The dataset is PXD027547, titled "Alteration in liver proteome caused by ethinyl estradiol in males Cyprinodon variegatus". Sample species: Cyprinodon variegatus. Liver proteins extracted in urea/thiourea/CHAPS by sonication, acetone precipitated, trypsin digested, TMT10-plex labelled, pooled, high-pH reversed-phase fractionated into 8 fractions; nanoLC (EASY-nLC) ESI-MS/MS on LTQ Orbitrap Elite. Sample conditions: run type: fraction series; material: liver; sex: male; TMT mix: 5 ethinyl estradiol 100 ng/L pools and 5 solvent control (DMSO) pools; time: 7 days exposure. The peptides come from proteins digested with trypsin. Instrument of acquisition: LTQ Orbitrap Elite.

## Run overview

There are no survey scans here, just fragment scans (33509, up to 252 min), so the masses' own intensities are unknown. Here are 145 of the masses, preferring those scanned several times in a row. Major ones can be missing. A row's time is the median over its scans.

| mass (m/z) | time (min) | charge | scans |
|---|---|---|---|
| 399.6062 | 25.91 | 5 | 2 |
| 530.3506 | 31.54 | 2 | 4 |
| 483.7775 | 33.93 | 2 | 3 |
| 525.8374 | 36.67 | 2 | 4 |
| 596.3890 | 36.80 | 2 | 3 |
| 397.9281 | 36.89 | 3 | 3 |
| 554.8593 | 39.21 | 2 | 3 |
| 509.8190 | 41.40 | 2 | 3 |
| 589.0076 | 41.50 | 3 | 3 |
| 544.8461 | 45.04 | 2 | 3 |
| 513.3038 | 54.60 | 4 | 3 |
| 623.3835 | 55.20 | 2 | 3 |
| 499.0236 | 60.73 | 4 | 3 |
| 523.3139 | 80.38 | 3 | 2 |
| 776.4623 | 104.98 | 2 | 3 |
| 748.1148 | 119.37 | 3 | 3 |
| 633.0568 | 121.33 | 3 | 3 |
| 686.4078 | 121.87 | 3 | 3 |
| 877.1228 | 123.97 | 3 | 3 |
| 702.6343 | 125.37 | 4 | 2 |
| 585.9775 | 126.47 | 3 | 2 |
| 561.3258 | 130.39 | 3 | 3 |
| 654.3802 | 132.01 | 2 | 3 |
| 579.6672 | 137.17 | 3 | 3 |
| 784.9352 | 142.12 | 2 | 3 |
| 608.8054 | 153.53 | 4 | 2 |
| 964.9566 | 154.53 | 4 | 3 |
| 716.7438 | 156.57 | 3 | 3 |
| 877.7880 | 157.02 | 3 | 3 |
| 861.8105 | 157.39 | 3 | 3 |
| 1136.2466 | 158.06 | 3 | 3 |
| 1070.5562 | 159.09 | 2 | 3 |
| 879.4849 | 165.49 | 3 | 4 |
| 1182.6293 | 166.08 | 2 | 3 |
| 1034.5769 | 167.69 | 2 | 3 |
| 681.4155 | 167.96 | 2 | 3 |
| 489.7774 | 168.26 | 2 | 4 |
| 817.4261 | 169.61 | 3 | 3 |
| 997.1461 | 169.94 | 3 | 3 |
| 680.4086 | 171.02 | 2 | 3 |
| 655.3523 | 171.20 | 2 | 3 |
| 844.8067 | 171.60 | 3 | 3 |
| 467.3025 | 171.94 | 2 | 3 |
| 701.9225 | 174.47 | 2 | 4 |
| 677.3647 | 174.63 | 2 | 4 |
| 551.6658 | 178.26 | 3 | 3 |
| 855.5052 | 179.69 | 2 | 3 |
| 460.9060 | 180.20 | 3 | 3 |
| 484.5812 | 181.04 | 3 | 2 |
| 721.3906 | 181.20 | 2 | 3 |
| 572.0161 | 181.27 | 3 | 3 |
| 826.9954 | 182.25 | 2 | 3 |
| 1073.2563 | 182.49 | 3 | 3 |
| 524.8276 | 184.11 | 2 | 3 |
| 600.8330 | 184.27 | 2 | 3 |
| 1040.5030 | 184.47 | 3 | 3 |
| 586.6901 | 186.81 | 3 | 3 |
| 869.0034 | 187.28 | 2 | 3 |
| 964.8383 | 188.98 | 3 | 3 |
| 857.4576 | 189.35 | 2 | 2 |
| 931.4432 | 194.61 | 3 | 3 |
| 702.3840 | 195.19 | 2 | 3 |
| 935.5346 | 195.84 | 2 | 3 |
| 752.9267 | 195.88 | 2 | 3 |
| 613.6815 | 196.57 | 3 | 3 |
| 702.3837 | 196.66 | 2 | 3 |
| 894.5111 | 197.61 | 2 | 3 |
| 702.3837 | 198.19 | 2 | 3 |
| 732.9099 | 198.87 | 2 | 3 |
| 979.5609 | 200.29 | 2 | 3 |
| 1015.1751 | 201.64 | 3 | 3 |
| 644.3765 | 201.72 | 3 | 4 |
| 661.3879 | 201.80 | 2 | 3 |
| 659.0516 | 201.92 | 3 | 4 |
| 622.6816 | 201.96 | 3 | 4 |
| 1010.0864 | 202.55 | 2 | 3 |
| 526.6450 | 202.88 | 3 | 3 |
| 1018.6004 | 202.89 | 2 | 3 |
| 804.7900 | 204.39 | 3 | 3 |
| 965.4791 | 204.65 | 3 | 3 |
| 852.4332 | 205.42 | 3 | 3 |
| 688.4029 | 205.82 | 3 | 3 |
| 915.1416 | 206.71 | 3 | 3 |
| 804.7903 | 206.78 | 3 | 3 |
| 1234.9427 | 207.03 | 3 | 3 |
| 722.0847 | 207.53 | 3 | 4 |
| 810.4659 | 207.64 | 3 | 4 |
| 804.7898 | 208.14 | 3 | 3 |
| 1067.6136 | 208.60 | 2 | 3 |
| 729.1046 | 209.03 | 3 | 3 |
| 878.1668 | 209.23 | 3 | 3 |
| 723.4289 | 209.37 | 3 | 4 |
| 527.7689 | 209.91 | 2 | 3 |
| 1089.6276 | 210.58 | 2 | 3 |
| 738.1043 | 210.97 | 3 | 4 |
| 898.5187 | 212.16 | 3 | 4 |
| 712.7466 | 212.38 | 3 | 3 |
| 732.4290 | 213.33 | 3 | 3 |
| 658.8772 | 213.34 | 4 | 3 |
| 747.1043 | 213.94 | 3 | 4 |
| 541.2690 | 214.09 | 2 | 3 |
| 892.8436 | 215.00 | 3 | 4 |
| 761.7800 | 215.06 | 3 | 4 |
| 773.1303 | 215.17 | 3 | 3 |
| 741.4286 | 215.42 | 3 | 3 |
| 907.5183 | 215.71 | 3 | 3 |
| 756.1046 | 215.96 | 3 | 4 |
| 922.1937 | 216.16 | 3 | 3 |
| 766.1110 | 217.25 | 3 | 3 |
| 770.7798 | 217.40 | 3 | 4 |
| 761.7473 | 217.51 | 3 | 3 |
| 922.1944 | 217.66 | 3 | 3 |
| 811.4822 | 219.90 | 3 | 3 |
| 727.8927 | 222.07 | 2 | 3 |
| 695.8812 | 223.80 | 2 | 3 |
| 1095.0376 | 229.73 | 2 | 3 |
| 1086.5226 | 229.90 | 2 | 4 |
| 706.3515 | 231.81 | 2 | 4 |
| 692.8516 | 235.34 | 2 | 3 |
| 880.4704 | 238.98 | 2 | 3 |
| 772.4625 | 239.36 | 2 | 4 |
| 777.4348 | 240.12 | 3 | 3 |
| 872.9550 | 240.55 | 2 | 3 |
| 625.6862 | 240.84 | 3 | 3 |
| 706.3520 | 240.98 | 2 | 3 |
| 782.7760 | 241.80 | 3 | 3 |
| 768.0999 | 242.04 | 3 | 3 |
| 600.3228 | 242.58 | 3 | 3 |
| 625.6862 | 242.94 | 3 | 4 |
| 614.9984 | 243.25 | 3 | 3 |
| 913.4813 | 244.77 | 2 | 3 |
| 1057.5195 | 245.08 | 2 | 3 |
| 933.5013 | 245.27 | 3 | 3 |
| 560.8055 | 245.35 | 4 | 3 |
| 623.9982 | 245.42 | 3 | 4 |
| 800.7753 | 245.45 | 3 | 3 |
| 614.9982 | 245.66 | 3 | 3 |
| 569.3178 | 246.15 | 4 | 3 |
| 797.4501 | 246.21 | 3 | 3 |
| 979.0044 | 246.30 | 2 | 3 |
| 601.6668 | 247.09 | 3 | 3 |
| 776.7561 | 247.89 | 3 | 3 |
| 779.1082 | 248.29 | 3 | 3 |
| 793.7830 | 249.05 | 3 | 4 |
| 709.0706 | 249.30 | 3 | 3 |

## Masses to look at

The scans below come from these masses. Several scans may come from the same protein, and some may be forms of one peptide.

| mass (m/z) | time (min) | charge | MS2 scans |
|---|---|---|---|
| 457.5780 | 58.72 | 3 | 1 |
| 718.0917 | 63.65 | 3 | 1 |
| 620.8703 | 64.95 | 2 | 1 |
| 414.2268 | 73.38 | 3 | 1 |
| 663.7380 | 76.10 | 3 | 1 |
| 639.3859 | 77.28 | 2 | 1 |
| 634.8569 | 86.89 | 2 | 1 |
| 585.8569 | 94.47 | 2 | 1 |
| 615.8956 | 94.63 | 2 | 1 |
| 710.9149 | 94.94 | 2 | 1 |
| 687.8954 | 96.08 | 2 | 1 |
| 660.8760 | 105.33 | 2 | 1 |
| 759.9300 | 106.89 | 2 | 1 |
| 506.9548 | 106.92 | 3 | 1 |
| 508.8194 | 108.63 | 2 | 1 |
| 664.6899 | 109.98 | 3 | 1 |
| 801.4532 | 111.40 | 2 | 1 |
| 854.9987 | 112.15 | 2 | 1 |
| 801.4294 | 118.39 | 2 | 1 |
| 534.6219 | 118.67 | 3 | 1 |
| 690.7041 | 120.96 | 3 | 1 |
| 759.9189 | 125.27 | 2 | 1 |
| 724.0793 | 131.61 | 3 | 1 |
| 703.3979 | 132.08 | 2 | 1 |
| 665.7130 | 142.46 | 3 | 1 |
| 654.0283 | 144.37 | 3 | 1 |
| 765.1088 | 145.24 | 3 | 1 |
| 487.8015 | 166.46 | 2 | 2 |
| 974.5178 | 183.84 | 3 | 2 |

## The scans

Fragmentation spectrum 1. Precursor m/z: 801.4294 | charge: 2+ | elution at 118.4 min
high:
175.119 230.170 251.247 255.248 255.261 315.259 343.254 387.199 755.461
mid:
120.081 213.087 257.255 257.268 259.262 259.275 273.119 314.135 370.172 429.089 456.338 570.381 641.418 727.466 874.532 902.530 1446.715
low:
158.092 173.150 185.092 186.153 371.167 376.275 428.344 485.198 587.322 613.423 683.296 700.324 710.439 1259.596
What each peak is: 175.119 [y1], 387.199 [y3], 700.324 [y6], 1259.596 [y11], 343.254 [b1], 456.338 [b2], 570.381 [b3], 641.418 [b4], 755.461 [b5], 902.530 [b6], 158.092 [y1-NH3], 273.119 [y2-NH3], 370.172 [y3-NH3], 485.198 [y4-NH3], 683.296 [y6-NH3], 315.259 [a1], 428.344 [a2], 613.423 [a4], 727.466 [a5], 874.532 [a6], 185.092 [int. DP-CO], 213.087 [int. DP], 314.135 [int. PTD], 120.081 [imm(F)], 230.170 [tag ion]
Top hit: (tmt)-LINANFPTDPDR 0.99

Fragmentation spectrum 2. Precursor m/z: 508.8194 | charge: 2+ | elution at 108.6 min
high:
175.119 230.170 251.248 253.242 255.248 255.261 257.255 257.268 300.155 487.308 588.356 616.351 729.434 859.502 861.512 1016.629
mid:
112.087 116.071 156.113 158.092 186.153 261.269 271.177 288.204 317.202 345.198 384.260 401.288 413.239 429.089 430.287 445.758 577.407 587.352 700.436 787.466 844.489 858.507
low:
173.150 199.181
What each peak is: 175.119 [y1], 288.204 [y2], 401.288 [y3], 587.352 [y5], 700.436 [y6], 317.202 [b1], 430.287 [b2], 487.308 [b3], 616.351 [b4], 729.434 [b5], 158.092 [y1-NH3], 271.177 [y2-NH3], 384.260 [y3-NH3], 588.356 [a4], 1016.629 [precursor], 300.155 [int. LGE], 413.239 [int. LGEL], 112.087 [imm(R-NH3)], 230.170 [tag ion]
Top hit: (tmt)-SLGELLR 0.98

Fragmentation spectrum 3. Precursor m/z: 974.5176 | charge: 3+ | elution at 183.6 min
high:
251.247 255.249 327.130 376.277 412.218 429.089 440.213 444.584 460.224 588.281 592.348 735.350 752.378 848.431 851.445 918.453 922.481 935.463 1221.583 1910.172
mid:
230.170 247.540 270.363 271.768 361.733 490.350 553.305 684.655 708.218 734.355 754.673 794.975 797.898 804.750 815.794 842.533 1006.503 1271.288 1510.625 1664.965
What each peak is: 376.277 [y1], 592.348 [y3], 752.378 [y4], 851.445 [y5], 922.481 [y6], 460.224 [b2], 588.281 [b3], 735.350 [b4], 848.431 [b5], 935.463 [b6], 1006.503 [b7], 1221.583 [b9], 327.130 [int. PDN], 440.213 [int. LPDN], 230.170 [tag ion]
Top hit: (tmt)-DDQFLSASQLLPDNLIAVC(cam)SEK(tmt) 0.99

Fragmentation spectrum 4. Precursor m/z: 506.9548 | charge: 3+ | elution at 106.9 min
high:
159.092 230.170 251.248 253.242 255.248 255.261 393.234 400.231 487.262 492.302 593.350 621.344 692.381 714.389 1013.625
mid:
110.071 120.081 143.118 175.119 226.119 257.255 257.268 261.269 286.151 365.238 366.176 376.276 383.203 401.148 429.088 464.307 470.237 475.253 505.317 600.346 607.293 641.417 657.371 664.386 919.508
What each peak is: 175.119 [y1], 400.231 [y3], 487.262 [y4], 600.346 [y5], 657.371 [y6], 714.389 [y7], 393.234 [b1], 492.302 [b2], 621.344 [b3], 692.381 [b4], 919.508 [b7], 286.151 [y2-NH3], 383.203 [y3-NH3], 470.237 [y4-NH3], 365.238 [a1], 464.307 [a2], 593.350 [a3], 664.386 [a4], 226.119 [int. PQ], 230.170 [tag ion]
Top hit: (tmt)-YVEAIGGLSPQR 0.99

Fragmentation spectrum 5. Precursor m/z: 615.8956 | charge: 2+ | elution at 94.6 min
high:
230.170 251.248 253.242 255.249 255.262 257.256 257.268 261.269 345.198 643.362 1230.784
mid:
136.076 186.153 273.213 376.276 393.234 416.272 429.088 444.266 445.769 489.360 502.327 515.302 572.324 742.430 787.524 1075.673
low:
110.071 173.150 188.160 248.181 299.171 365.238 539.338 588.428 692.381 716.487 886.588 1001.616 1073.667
What each peak is: 376.276 [y1], 489.360 [y2], 588.428 [y3], 716.487 [y5], 787.524 [y6], 886.588 [y7], 345.198 [b1], 444.266 [b2], 515.302 [b3], 572.324 [b4], 643.362 [b5], 742.430 [b6], 416.272 [a2], 1230.784 [precursor], 299.171 [int. VAGA], 230.170 [tag ion]
Top hit: (tmt)-DVAGAVLK(tmt) 0.99

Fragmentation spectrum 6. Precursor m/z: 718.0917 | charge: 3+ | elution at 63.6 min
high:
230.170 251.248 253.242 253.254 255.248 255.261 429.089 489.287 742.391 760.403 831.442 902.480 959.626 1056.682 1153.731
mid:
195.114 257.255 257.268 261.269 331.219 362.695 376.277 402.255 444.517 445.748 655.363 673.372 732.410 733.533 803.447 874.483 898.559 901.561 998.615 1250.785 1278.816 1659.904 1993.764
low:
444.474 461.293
What each peak is: 376.277 [y1], 733.533 [y2], 959.626 [y4], 1056.682 [y5], 1153.731 [y6], 1250.785 [y7], 331.219 [b1], 402.255 [b2], 489.287 [b3], 673.372 [b5], 760.403 [b6], 831.442 [b7], 902.480 [b8], 655.363 [b5-H2O], 742.391 [b6-H2O], 461.293 [a3], 732.410 [a6], 803.447 [a7], 874.483 [a8], 195.114 [int. PP], 230.170 [tag ion]
Top hit: (tmt)-TASPSSAAPPPPEK(tmt)K(tmt) 0.99

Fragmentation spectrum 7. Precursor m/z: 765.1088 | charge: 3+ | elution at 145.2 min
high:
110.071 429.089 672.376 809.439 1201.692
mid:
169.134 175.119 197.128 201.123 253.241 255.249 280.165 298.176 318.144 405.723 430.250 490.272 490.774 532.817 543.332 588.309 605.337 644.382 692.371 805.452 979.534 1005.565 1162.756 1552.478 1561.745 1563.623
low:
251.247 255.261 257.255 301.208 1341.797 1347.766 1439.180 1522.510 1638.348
What each peak is: 175.119 [y1], 605.337 [y5], 692.371 [y6], 805.452 [y7], 1005.565 [y9], 1201.692 [y11], 301.208 [b1], 430.250 [b2], 543.332 [b3], 672.376 [b4], 809.439 [b5], 979.534 [b7], 490.272 [b7²⁺], 588.309 [y5-NH3], 644.382 [a4], 169.134 [int. PV-CO], 197.128 [int. PV], 201.123 [int. VT], 280.165 [int. PVT-H2O], 298.176 [int. PVT], 318.144 [int. PGY], 110.071 [imm(H)]
Top hit: (tmt)-AEIEHLGIPVTVISPGYIR 0.99

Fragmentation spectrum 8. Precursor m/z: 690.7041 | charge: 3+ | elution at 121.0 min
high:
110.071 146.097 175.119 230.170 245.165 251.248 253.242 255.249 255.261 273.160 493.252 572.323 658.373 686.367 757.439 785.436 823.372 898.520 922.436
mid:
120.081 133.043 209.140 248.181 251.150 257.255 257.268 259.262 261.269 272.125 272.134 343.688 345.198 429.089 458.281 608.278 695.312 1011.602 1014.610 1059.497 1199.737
What each peak is: 175.119 [y1], 493.252 [y4], 608.278 [y5], 695.312 [y6], 823.372 [y7], 922.436 [y8], 1059.497 [y9], 345.198 [b1], 458.281 [b2], 572.323 [b3], 686.367 [b4], 785.436 [b5], 898.520 [b6], 1011.602 [b7], 272.134 [y2-NH3], 658.373 [a4], 757.439 [a5], 251.150 [int. LH], 110.071 [imm(H)], 120.081 [imm(F)], 230.170 [tag ion]
Top hit: (tmt)-DLNNVILHVQSN(deam)GFNR 0.99

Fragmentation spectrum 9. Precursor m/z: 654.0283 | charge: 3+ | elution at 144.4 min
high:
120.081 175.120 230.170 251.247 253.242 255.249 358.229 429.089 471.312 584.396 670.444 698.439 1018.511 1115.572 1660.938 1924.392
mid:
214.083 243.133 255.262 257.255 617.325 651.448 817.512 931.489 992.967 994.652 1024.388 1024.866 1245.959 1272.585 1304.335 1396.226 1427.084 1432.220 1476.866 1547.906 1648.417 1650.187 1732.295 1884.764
What each peak is: 175.120 [y1], 617.325 [y5], 931.489 [y9], 1018.511 [y10], 1115.572 [y11], 358.229 [b1], 471.312 [b2], 584.396 [b3], 698.439 [b4], 670.444 [a4], 243.133 [int. EL], 120.081 [imm(F)], 230.170 [tag ion]
Top hit: (tmt)-QILNFPSGSAVAELER 0.99

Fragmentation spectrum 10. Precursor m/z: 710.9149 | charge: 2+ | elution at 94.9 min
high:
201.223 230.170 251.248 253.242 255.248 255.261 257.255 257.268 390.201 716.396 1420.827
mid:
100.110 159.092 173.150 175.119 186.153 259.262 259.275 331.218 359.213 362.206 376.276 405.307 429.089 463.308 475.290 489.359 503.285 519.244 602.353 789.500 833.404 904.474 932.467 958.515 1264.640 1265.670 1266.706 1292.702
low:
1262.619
What each peak is: 376.276 [y1], 489.359 [y2], 789.500 [y6], 359.213 [b1], 519.244 [b2], 833.404 [b6], 932.467 [b7], 331.218 [a1], 904.474 [a7], 1420.827 [precursor], 230.170 [tag ion]
Top hit: (tmt)-EC(cam)LGSGVLK(tmt) 0.90

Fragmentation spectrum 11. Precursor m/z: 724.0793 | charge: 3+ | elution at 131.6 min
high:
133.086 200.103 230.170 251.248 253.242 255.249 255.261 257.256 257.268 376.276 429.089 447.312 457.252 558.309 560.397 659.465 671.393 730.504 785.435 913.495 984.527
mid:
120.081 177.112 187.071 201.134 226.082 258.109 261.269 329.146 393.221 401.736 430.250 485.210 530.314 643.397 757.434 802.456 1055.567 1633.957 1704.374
What each peak is: 376.276 [y1], 447.312 [y2], 560.397 [y3], 659.465 [y4], 730.504 [y5], 430.250 [b2], 558.309 [b3], 671.393 [b4], 785.435 [b5], 913.495 [b6], 984.527 [b7], 1055.567 [b8], 530.314 [a3], 643.397 [a4], 187.071 [int. GE], 200.103 [int. QA], 258.109 [int. EQ], 329.146 [int. EAQ], 230.170 [tag ion]
Top hit: (tmt)-AEQINQAAGEAQAVLAK(tmt) 0.99

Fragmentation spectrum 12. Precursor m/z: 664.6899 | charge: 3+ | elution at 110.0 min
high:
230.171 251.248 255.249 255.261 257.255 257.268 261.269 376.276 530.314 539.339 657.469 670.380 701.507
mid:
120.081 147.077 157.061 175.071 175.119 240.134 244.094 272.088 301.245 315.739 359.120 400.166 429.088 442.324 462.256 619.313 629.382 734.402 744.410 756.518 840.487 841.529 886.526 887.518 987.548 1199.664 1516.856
What each peak is: 376.276 [y1], 539.339 [y2], 670.380 [y3], 840.487 [y5], 987.548 [y6], 1516.856 [y9], 175.071 [b2], 157.061 [b2-H2O], 244.094 [b3-H2O], 359.120 [b4-H2O], 147.077 [a2], 530.314 [int. GK(tmt)D], 629.382 [int. DVGK(tmt)], 120.081 [imm(F)], 230.171 [tag ion]
Top hit: SSSDVGK(tmt)DFGLMYK(tmt) 0.99

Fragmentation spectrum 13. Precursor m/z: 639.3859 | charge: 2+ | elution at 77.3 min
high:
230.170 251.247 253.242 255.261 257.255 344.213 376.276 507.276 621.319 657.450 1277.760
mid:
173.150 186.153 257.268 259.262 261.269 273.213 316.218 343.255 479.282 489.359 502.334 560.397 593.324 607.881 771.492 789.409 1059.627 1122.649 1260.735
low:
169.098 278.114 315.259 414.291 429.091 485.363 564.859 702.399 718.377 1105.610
What each peak is: 376.276 [y1], 489.359 [y2], 560.397 [y3], 657.450 [y4], 771.492 [y5], 344.213 [b1], 507.276 [b2], 621.319 [b3], 718.377 [b4], 789.409 [b5], 316.218 [a1], 479.282 [a2], 593.324 [a3], 1277.760 [precursor], 230.170 [tag ion]
Top hit: (tmt)-NYNPALK(tmt) 0.99

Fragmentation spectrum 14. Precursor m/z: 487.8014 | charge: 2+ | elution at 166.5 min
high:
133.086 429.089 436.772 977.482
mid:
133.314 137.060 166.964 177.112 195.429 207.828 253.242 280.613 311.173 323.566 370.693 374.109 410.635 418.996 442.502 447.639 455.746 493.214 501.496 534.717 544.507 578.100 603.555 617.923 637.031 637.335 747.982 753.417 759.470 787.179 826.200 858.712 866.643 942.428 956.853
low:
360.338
What each peak is: none
Top hit: no reliable match

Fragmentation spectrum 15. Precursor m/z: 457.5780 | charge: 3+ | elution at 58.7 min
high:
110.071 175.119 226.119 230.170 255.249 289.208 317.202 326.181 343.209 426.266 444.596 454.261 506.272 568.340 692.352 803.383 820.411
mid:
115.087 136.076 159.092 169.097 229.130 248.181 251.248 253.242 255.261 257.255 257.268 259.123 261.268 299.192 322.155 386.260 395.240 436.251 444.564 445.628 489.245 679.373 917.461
What each peak is: 175.119 [y1], 343.209 [y3], 506.272 [y4], 692.352 [y5], 820.411 [y6], 917.461 [y7], 317.202 [b1], 454.261 [b2], 679.373 [b4], 229.130 [y2-NH3], 326.181 [y3-NH3], 489.245 [y4-NH3], 803.383 [y6-NH3], 436.251 [b2-H2O], 289.208 [a1], 426.266 [a2], 169.097 [int. PA], 226.119 [int. PQ], 110.071 [imm(H)], 136.076 [imm(Y)], 159.092 [imm(W)], 230.170 [tag ion]
Top hit: (tmt)-SHPQWYPAR 0.99

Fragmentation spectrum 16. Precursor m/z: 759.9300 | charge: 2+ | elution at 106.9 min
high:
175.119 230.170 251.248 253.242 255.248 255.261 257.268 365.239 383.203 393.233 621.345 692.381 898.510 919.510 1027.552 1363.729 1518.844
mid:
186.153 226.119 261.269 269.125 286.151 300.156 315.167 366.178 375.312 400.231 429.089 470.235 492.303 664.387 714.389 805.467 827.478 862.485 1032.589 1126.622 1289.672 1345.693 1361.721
Same neutral mass as scan 4, at another charge and at about the same time. The peaks in common include that scan's b1, b2, b3, b4, b7, y1, y3 and y7.
What each peak is: 175.119 [y1], 400.231 [y3], 714.389 [y7], 827.478 [y8], 898.510 [y9], 1027.552 [y10], 1126.622 [y11], 393.233 [b1], 492.303 [b2], 621.345 [b3], 692.381 [b4], 805.467 [b5], 862.485 [b6], 919.510 [b7], 1032.589 [b8], 286.151 [y2-NH3], 383.203 [y3-NH3], 470.235 [y4-NH3], 365.239 [a1], 664.387 [a4], 1518.844 [precursor], 300.156 [int. VEA], 315.167 [int. GGLS], 230.170 [tag ion]
Top hit: (tmt)-YVEAIGGLSPQR 0.99

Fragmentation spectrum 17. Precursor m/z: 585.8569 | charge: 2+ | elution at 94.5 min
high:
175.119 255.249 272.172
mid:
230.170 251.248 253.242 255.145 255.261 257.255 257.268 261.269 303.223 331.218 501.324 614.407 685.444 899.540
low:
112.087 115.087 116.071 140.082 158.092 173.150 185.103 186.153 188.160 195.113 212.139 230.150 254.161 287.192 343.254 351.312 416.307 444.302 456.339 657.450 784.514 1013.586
What each peak is: 175.119 [y1], 272.172 [y2], 331.218 [b1], 444.302 [b2], 501.324 [b3], 614.407 [b4], 685.444 [b5], 784.514 [b6], 899.540 [b7], 158.092 [y1-NH3], 254.161 [y2-H2O], 255.145 [y2-NH3], 303.223 [a1], 416.307 [a2], 657.450 [a5], 112.087 [imm(R-NH3)], 230.170 [tag ion]
Top hit: (tmt)-TIGIAVDPR 0.99

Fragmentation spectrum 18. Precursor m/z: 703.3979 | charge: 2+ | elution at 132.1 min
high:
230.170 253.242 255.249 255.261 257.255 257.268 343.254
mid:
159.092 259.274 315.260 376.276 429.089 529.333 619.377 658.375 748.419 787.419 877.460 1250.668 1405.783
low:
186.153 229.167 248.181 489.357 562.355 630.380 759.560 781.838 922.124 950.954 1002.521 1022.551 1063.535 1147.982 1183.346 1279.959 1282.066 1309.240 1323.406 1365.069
What each peak is: 376.276 [y1], 562.355 [y2], 619.377 [y3], 748.419 [y4], 877.460 [y5], 1063.535 [y6], 343.254 [b1], 529.333 [b2], 658.375 [b3], 787.419 [b4], 315.260 [a1], 630.380 [a3], 1405.783 [precursor], 159.092 [imm(W)], 230.170 [tag ion]
Top hit: (tmt)-LWEEGWK(tmt) 0.99

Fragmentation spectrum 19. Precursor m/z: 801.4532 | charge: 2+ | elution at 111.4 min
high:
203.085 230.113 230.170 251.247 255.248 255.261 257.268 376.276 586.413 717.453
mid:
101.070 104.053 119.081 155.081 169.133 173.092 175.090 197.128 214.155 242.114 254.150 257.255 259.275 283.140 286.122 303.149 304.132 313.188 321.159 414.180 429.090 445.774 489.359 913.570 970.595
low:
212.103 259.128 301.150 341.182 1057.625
What each peak is: 376.276 [y1], 489.359 [y2], 586.413 [y3], 717.453 [y4], 913.570 [y6], 970.595 [y7], 1057.625 [y8], 203.085 [b2], 304.132 [b3], 286.122 [b3-H2O], 414.180 [b4-H2O], 175.090 [a2], 155.081 [int. GP], 169.133 [int. PV-CO], 173.092 [int. AT], 197.128 [int. PV], 212.103 [int. TQ-H2O], 230.113 [int. TQ], 242.114 [int. SGP], 254.150 [int. GPV], 283.140 [int. ATQ-H2O], 301.150 [int. ATQ], 341.182 [int. SGPV], 101.070 [imm(Q)], 104.053 [imm(M)], 230.170 [tag ion]
Top hit: MATQLSGPVMPIK(tmt) 0.99

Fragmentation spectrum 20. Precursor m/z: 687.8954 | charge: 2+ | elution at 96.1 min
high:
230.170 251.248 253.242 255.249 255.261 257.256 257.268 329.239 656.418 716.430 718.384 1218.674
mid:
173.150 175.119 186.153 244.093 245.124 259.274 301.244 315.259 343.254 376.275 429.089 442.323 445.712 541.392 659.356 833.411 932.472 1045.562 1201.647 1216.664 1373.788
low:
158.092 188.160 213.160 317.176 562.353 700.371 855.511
What each peak is: 376.275 [y1], 562.353 [y2], 716.430 [y4], 343.254 [b1], 659.356 [b4], 315.259 [a1], 230.170 [tag ion]
Top hit: (tmt)-LSNDPGWK(tmt) 0.90

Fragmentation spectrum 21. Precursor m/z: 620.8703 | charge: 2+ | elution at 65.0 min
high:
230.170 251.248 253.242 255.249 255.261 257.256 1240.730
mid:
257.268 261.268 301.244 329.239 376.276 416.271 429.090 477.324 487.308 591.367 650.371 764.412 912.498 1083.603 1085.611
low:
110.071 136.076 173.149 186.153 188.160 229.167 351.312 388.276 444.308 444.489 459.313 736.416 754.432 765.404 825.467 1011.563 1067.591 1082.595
What each peak is: 376.276 [y1], 477.324 [y2], 591.367 [y3], 754.432 [y4], 825.467 [y5], 912.498 [y6], 329.239 [b1], 416.271 [b2], 487.308 [b3], 650.371 [b4], 764.412 [b5], 736.416 [y4-H2O], 301.244 [a1], 388.276 [a2], 459.313 [a3], 1240.730 [precursor], 136.076 [imm(Y)], 230.170 [tag ion]
Top hit: (tmt)-VSAYNTK(tmt) 0.99

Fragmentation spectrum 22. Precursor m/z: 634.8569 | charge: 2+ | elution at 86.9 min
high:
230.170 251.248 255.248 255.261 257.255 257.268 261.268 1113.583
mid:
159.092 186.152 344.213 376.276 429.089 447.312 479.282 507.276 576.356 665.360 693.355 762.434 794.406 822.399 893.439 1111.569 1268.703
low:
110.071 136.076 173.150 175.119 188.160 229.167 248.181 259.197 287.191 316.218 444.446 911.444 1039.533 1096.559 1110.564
What each peak is: 376.276 [y1], 447.312 [y2], 576.356 [y3], 762.434 [y4], 287.191 [b1], 344.213 [b2], 507.276 [b3], 693.355 [b4], 822.399 [b5], 893.439 [b6], 259.197 [a1], 316.218 [a2], 479.282 [a3], 665.360 [a4], 794.406 [a5], 1268.703 [precursor], 136.076 [imm(Y)], 159.092 [imm(W)], 230.170 [tag ion]
Top hit: (tmt)-GGYWEAK(tmt) 0.99

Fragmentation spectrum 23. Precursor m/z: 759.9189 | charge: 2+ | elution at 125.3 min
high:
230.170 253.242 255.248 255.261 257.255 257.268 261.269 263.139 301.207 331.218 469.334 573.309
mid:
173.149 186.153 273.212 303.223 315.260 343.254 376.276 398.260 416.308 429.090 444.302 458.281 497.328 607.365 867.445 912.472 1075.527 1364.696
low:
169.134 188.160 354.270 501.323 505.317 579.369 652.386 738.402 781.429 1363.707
What each peak is: 376.276 [y1], 505.317 [y2], 652.386 [y3], 781.429 [y4], 912.472 [y5], 1075.527 [y6], 331.218 [b1], 444.302 [b2], 607.365 [b3], 738.402 [b4], 867.445 [b5], 303.223 [a1], 416.308 [a2], 579.369 [a3], 230.170 [tag ion]
Top hit: (tmt)-TIYMEFEK(tmt) 0.99

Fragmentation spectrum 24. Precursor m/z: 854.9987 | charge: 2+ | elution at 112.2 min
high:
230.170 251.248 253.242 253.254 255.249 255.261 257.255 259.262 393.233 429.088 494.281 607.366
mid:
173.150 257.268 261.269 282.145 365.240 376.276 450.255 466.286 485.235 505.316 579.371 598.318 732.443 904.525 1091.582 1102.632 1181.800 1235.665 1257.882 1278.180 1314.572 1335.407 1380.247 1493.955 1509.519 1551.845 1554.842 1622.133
What each peak is: 376.276 [y1], 505.316 [y2], 732.443 [y4], 904.525 [y6], 1102.632 [y8], 393.233 [b1], 494.281 [b2], 607.366 [b3], 1091.582 [b8], 365.240 [a1], 466.286 [a2], 579.371 [a3], 485.235 [int. PTTAN], 598.318 [int. PTTANI], 230.170 [tag ion]
Top hit: (tmt)-YTLPTTANIEK(tmt) 0.99

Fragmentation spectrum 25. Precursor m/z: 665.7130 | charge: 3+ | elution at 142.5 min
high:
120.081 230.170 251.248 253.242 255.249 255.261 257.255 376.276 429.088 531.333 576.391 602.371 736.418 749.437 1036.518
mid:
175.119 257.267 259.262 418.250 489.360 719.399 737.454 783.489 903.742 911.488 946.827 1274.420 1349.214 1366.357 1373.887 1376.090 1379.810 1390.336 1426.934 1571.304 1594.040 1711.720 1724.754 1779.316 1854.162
What each peak is: 376.276 [y1], 489.360 [y2], 576.391 [y3], 418.250 [b2], 531.333 [b3], 602.371 [b4], 749.437 [b5], 1036.518 [b8], 120.081 [imm(F)], 230.170 [tag ion]
Top hit: (tmt)-STIAFGDDLGNVSLK(tmt) 0.99

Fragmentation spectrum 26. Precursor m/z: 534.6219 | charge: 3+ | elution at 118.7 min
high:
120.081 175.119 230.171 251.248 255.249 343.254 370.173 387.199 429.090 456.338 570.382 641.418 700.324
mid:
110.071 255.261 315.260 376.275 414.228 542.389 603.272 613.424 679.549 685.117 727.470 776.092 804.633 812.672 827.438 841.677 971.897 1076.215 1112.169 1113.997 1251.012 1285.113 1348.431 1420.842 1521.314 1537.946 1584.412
The same neutral mass as scan 1, at another charge and at about the same time. Recurring here: that scan's b1, b2, b3, b4, y1, y3 and y6.
What each peak is: 175.119 [y1], 387.199 [y3], 603.272 [y5], 700.324 [y6], 343.254 [b1], 456.338 [b2], 570.382 [b3], 641.418 [b4], 370.173 [y3-NH3], 315.260 [a1], 542.389 [a3], 613.424 [a4], 120.081 [imm(F)], 230.171 [tag ion]
Top hit: (tmt)-LINANFPTDPDR 0.99

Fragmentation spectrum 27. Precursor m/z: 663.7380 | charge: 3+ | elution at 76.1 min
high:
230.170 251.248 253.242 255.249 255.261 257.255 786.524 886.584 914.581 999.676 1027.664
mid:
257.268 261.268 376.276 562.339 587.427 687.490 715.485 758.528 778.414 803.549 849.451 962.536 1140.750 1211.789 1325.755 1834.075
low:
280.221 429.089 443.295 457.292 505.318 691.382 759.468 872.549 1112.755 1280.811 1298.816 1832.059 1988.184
What each peak is: 376.276 [y1], 505.318 [y2], 562.339 [y3], 691.382 [y4], 778.414 [y5], 849.451 [y6], 962.536 [y7], 587.427 [b1], 715.485 [b2], 786.524 [b3], 914.581 [b4], 1027.664 [b5], 1140.750 [b6], 1211.789 [b7], 1298.816 [b8], 1280.811 [b8-H2O], 687.490 [a2], 758.528 [a3], 886.584 [a4], 999.676 [a5], 1112.755 [a6], 230.170 [tag ion]
Top hit: (tmt)-K(tmt)QAQILASEGEK(tmt) 0.99

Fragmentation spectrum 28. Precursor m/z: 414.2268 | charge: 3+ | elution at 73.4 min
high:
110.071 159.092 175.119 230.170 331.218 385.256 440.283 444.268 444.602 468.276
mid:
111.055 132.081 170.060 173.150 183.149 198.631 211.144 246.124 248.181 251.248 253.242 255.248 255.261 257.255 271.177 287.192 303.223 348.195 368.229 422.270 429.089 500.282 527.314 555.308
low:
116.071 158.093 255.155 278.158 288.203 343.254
What each peak is: 175.119 [y1], 288.203 [y2], 385.256 [y3], 500.282 [y4], 331.218 [b1], 468.276 [b2], 555.308 [b3], 278.158 [b3²⁺], 158.093 [y1-NH3], 271.177 [y2-NH3], 368.229 [y3-NH3], 303.223 [a1], 440.283 [a2], 527.314 [a3], 183.149 [int. PL-CO], 211.144 [int. PL], 110.071 [imm(H)], 159.092 [imm(W)], 230.170 [tag ion]
Top hit: (tmt)-THSWDPLR 0.99

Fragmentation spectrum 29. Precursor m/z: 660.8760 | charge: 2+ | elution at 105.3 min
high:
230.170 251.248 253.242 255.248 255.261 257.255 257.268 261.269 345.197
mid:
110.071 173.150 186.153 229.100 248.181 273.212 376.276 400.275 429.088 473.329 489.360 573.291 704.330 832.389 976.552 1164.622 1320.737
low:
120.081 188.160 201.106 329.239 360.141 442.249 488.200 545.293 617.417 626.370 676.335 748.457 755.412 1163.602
What each peak is: 376.276 [y1], 489.360 [y2], 617.417 [y3], 748.457 [y4], 976.552 [y6], 345.197 [b1], 442.249 [b2], 573.291 [b3], 704.330 [b4], 832.389 [b5], 545.293 [a3], 676.335 [a4], 1320.737 [precursor], 230.170 [tag ion]
Top hit: (tmt)-DPMMQLK(tmt) 0.99

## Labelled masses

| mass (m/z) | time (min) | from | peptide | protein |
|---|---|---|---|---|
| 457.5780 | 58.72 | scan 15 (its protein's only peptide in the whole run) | (tmt)-SHPQWYPAR | Very-long-chain enoyl-CoA reductase (A0A3Q2DYF0) (rests on one peptide) |
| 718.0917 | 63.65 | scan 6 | (tmt)-TASPSSAAPPPPEK(tmt)K(tmt) | Stomatin-like protein 2, mitochondrial (A0A3Q2EI02) |
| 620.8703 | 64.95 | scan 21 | (tmt)-VSAYNTK(tmt) | Scavenger receptor class B, member 2c (A0A3Q2D3R5) |
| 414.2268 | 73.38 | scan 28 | (tmt)-THSWDPLR | Heat shock protein beta-1 (A0A3Q2E645) |
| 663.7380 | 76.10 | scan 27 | (tmt)-K(tmt)QAQILASEGEK(tmt) | Stomatin-like protein 2, mitochondrial (A0A3Q2EI02) |
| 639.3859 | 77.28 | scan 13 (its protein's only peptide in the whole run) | (tmt)-NYNPALK(tmt) | GH18 domain-containing protein (A0A3Q2DR11) (rests on one peptide) |
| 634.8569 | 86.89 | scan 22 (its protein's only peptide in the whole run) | (tmt)-GGYWEAK(tmt) | Oxysterol-binding protein (A0A3Q2E998) (rests on one peptide) |
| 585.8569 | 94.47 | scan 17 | (tmt)-TIGIAVDPR | 60S ribosomal protein L13 (A0A3Q2DCX1) |
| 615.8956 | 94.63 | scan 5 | (tmt)-DVAGAVLK(tmt) | Dehydrogenase/reductase SDR family member 7B (A0A3Q2EC70) |
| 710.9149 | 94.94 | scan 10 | (tmt)-EC(cam)LGSGVLK(tmt) | Scavenger receptor class B, member 2c (A0A3Q2D3R5) |
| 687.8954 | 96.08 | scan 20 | (tmt)-LSNDPGWK(tmt) | 5'-3' exoribonuclease (A0A3Q2DAQ1) |
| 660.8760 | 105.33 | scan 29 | (tmt)-DPMMQLK(tmt) | Proline dehydrogenase (A0A3Q2GC45) |
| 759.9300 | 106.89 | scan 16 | (tmt)-YVEAIGGLSPQR | Scavenger receptor class B, member 2c (A0A3Q2D3R5) |
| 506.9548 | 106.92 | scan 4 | (tmt)-YVEAIGGLSPQR | Scavenger receptor class B, member 2c (A0A3Q2D3R5) |
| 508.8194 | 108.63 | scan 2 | (tmt)-SLGELLR | Proline dehydrogenase (A0A3Q2GC45) |
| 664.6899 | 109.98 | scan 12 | SSSDVGK(tmt)DFGLMYK(tmt) | Scavenger receptor class B, member 2c (A0A3Q2D3R5) |
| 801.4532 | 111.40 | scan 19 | MATQLSGPVMPIK(tmt) | 60S ribosomal protein L13 (A0A3Q2DCX1) |
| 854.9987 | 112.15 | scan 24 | (tmt)-YTLPTTANIEK(tmt) | Heat shock protein beta-1 (A0A3Q2E645) |
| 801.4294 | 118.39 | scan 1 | (tmt)-LINANFPTDPDR | S-formylglutathione hydrolase (A0A3Q2CQT8) |
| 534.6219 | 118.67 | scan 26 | (tmt)-LINANFPTDPDR | S-formylglutathione hydrolase (A0A3Q2CQT8) |
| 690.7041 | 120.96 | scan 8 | (tmt)-DLNNVILHVQSN(deam)GFNR | Alpha-2-macroglobulin bait region domain-containing protein (A0A3Q2CIB5) |
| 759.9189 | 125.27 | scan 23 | (tmt)-TIYMEFEK(tmt) | Scavenger receptor class B, member 2c (A0A3Q2D3R5) |
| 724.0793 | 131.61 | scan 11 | (tmt)-AEQINQAAGEAQAVLAK(tmt) | Stomatin-like protein 2, mitochondrial (A0A3Q2EI02) |
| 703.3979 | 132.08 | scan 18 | (tmt)-LWEEGWK(tmt) | 5'-3' exoribonuclease (A0A3Q2DAQ1) |
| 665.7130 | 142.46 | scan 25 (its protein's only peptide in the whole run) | (tmt)-STIAFGDDLGNVSLK(tmt) | Methylosome protein WDR77 (A0A3Q2CDF6) (rests on one peptide) |
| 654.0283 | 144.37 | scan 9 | (tmt)-QILNFPSGSAVAELER | Alpha-2-macroglobulin bait region domain-containing protein (A0A3Q2CIB5) |
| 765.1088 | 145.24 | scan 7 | (tmt)-AEIEHLGIPVTVISPGYIR | Dehydrogenase/reductase SDR family member 7B (A0A3Q2EC70) |
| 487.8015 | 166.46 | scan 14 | no label | - |
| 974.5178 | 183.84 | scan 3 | (tmt)-DDQFLSASQLLPDNLIAVC(cam)SEK(tmt) | S-formylglutathione hydrolase (A0A3Q2CQT8) |

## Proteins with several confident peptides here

- Scans 1, 3 and 26: 2 peptides of S-formylglutathione hydrolase (A0A3Q2CQT8). These scans cover residues 183-194 and 277-298 of its 334 residues.
- Scans 2 and 29: 2 peptides of Proline dehydrogenase (A0A3Q2GC45). These scans cover residues 52-58 and 167-173 of its 464 residues.
- Scans 4, 10, 12, 16, 21 and 23: 5 peptides of Scavenger receptor class B, member 2c (A0A3Q2D3R5). These scans cover residues 111-117, 192-205, 277-284, 321-329 and 353-364 of its 514 residues.
- Scans 5 and 7: 2 peptides of Dehydrogenase/reductase SDR family member 7B (A0A3Q2EC70). These scans cover residues 209-227 and 257-264 of its 311 residues.
- Scans 6, 11 and 27: 3 peptides of Stomatin-like protein 2, mitochondrial (A0A3Q2EI02). These scans cover residues 226-254 and 326-340 of its 356 residues.
- Scans 8 and 9: 2 peptides of Alpha-2-macroglobulin bait region domain-containing protein (A0A3Q2CIB5). These scans cover residues 27-42 and 747-762 of its 992 residues.
- Scans 17 and 19: 2 peptides of 60S ribosomal protein L13 (A0A3Q2DCX1). These scans cover residues 93-101 and 146-158 of its 211 residues.
- Scans 18 and 20: 2 peptides of 5'-3' exoribonuclease (A0A3Q2DAQ1). These scans cover residues 182-189 and 522-528 of its 883 residues.
- Scans 24 and 28: 2 peptides of Heat shock protein beta-1 (A0A3Q2E645). These scans cover residues 13-20 and 150-160 of its 200 residues.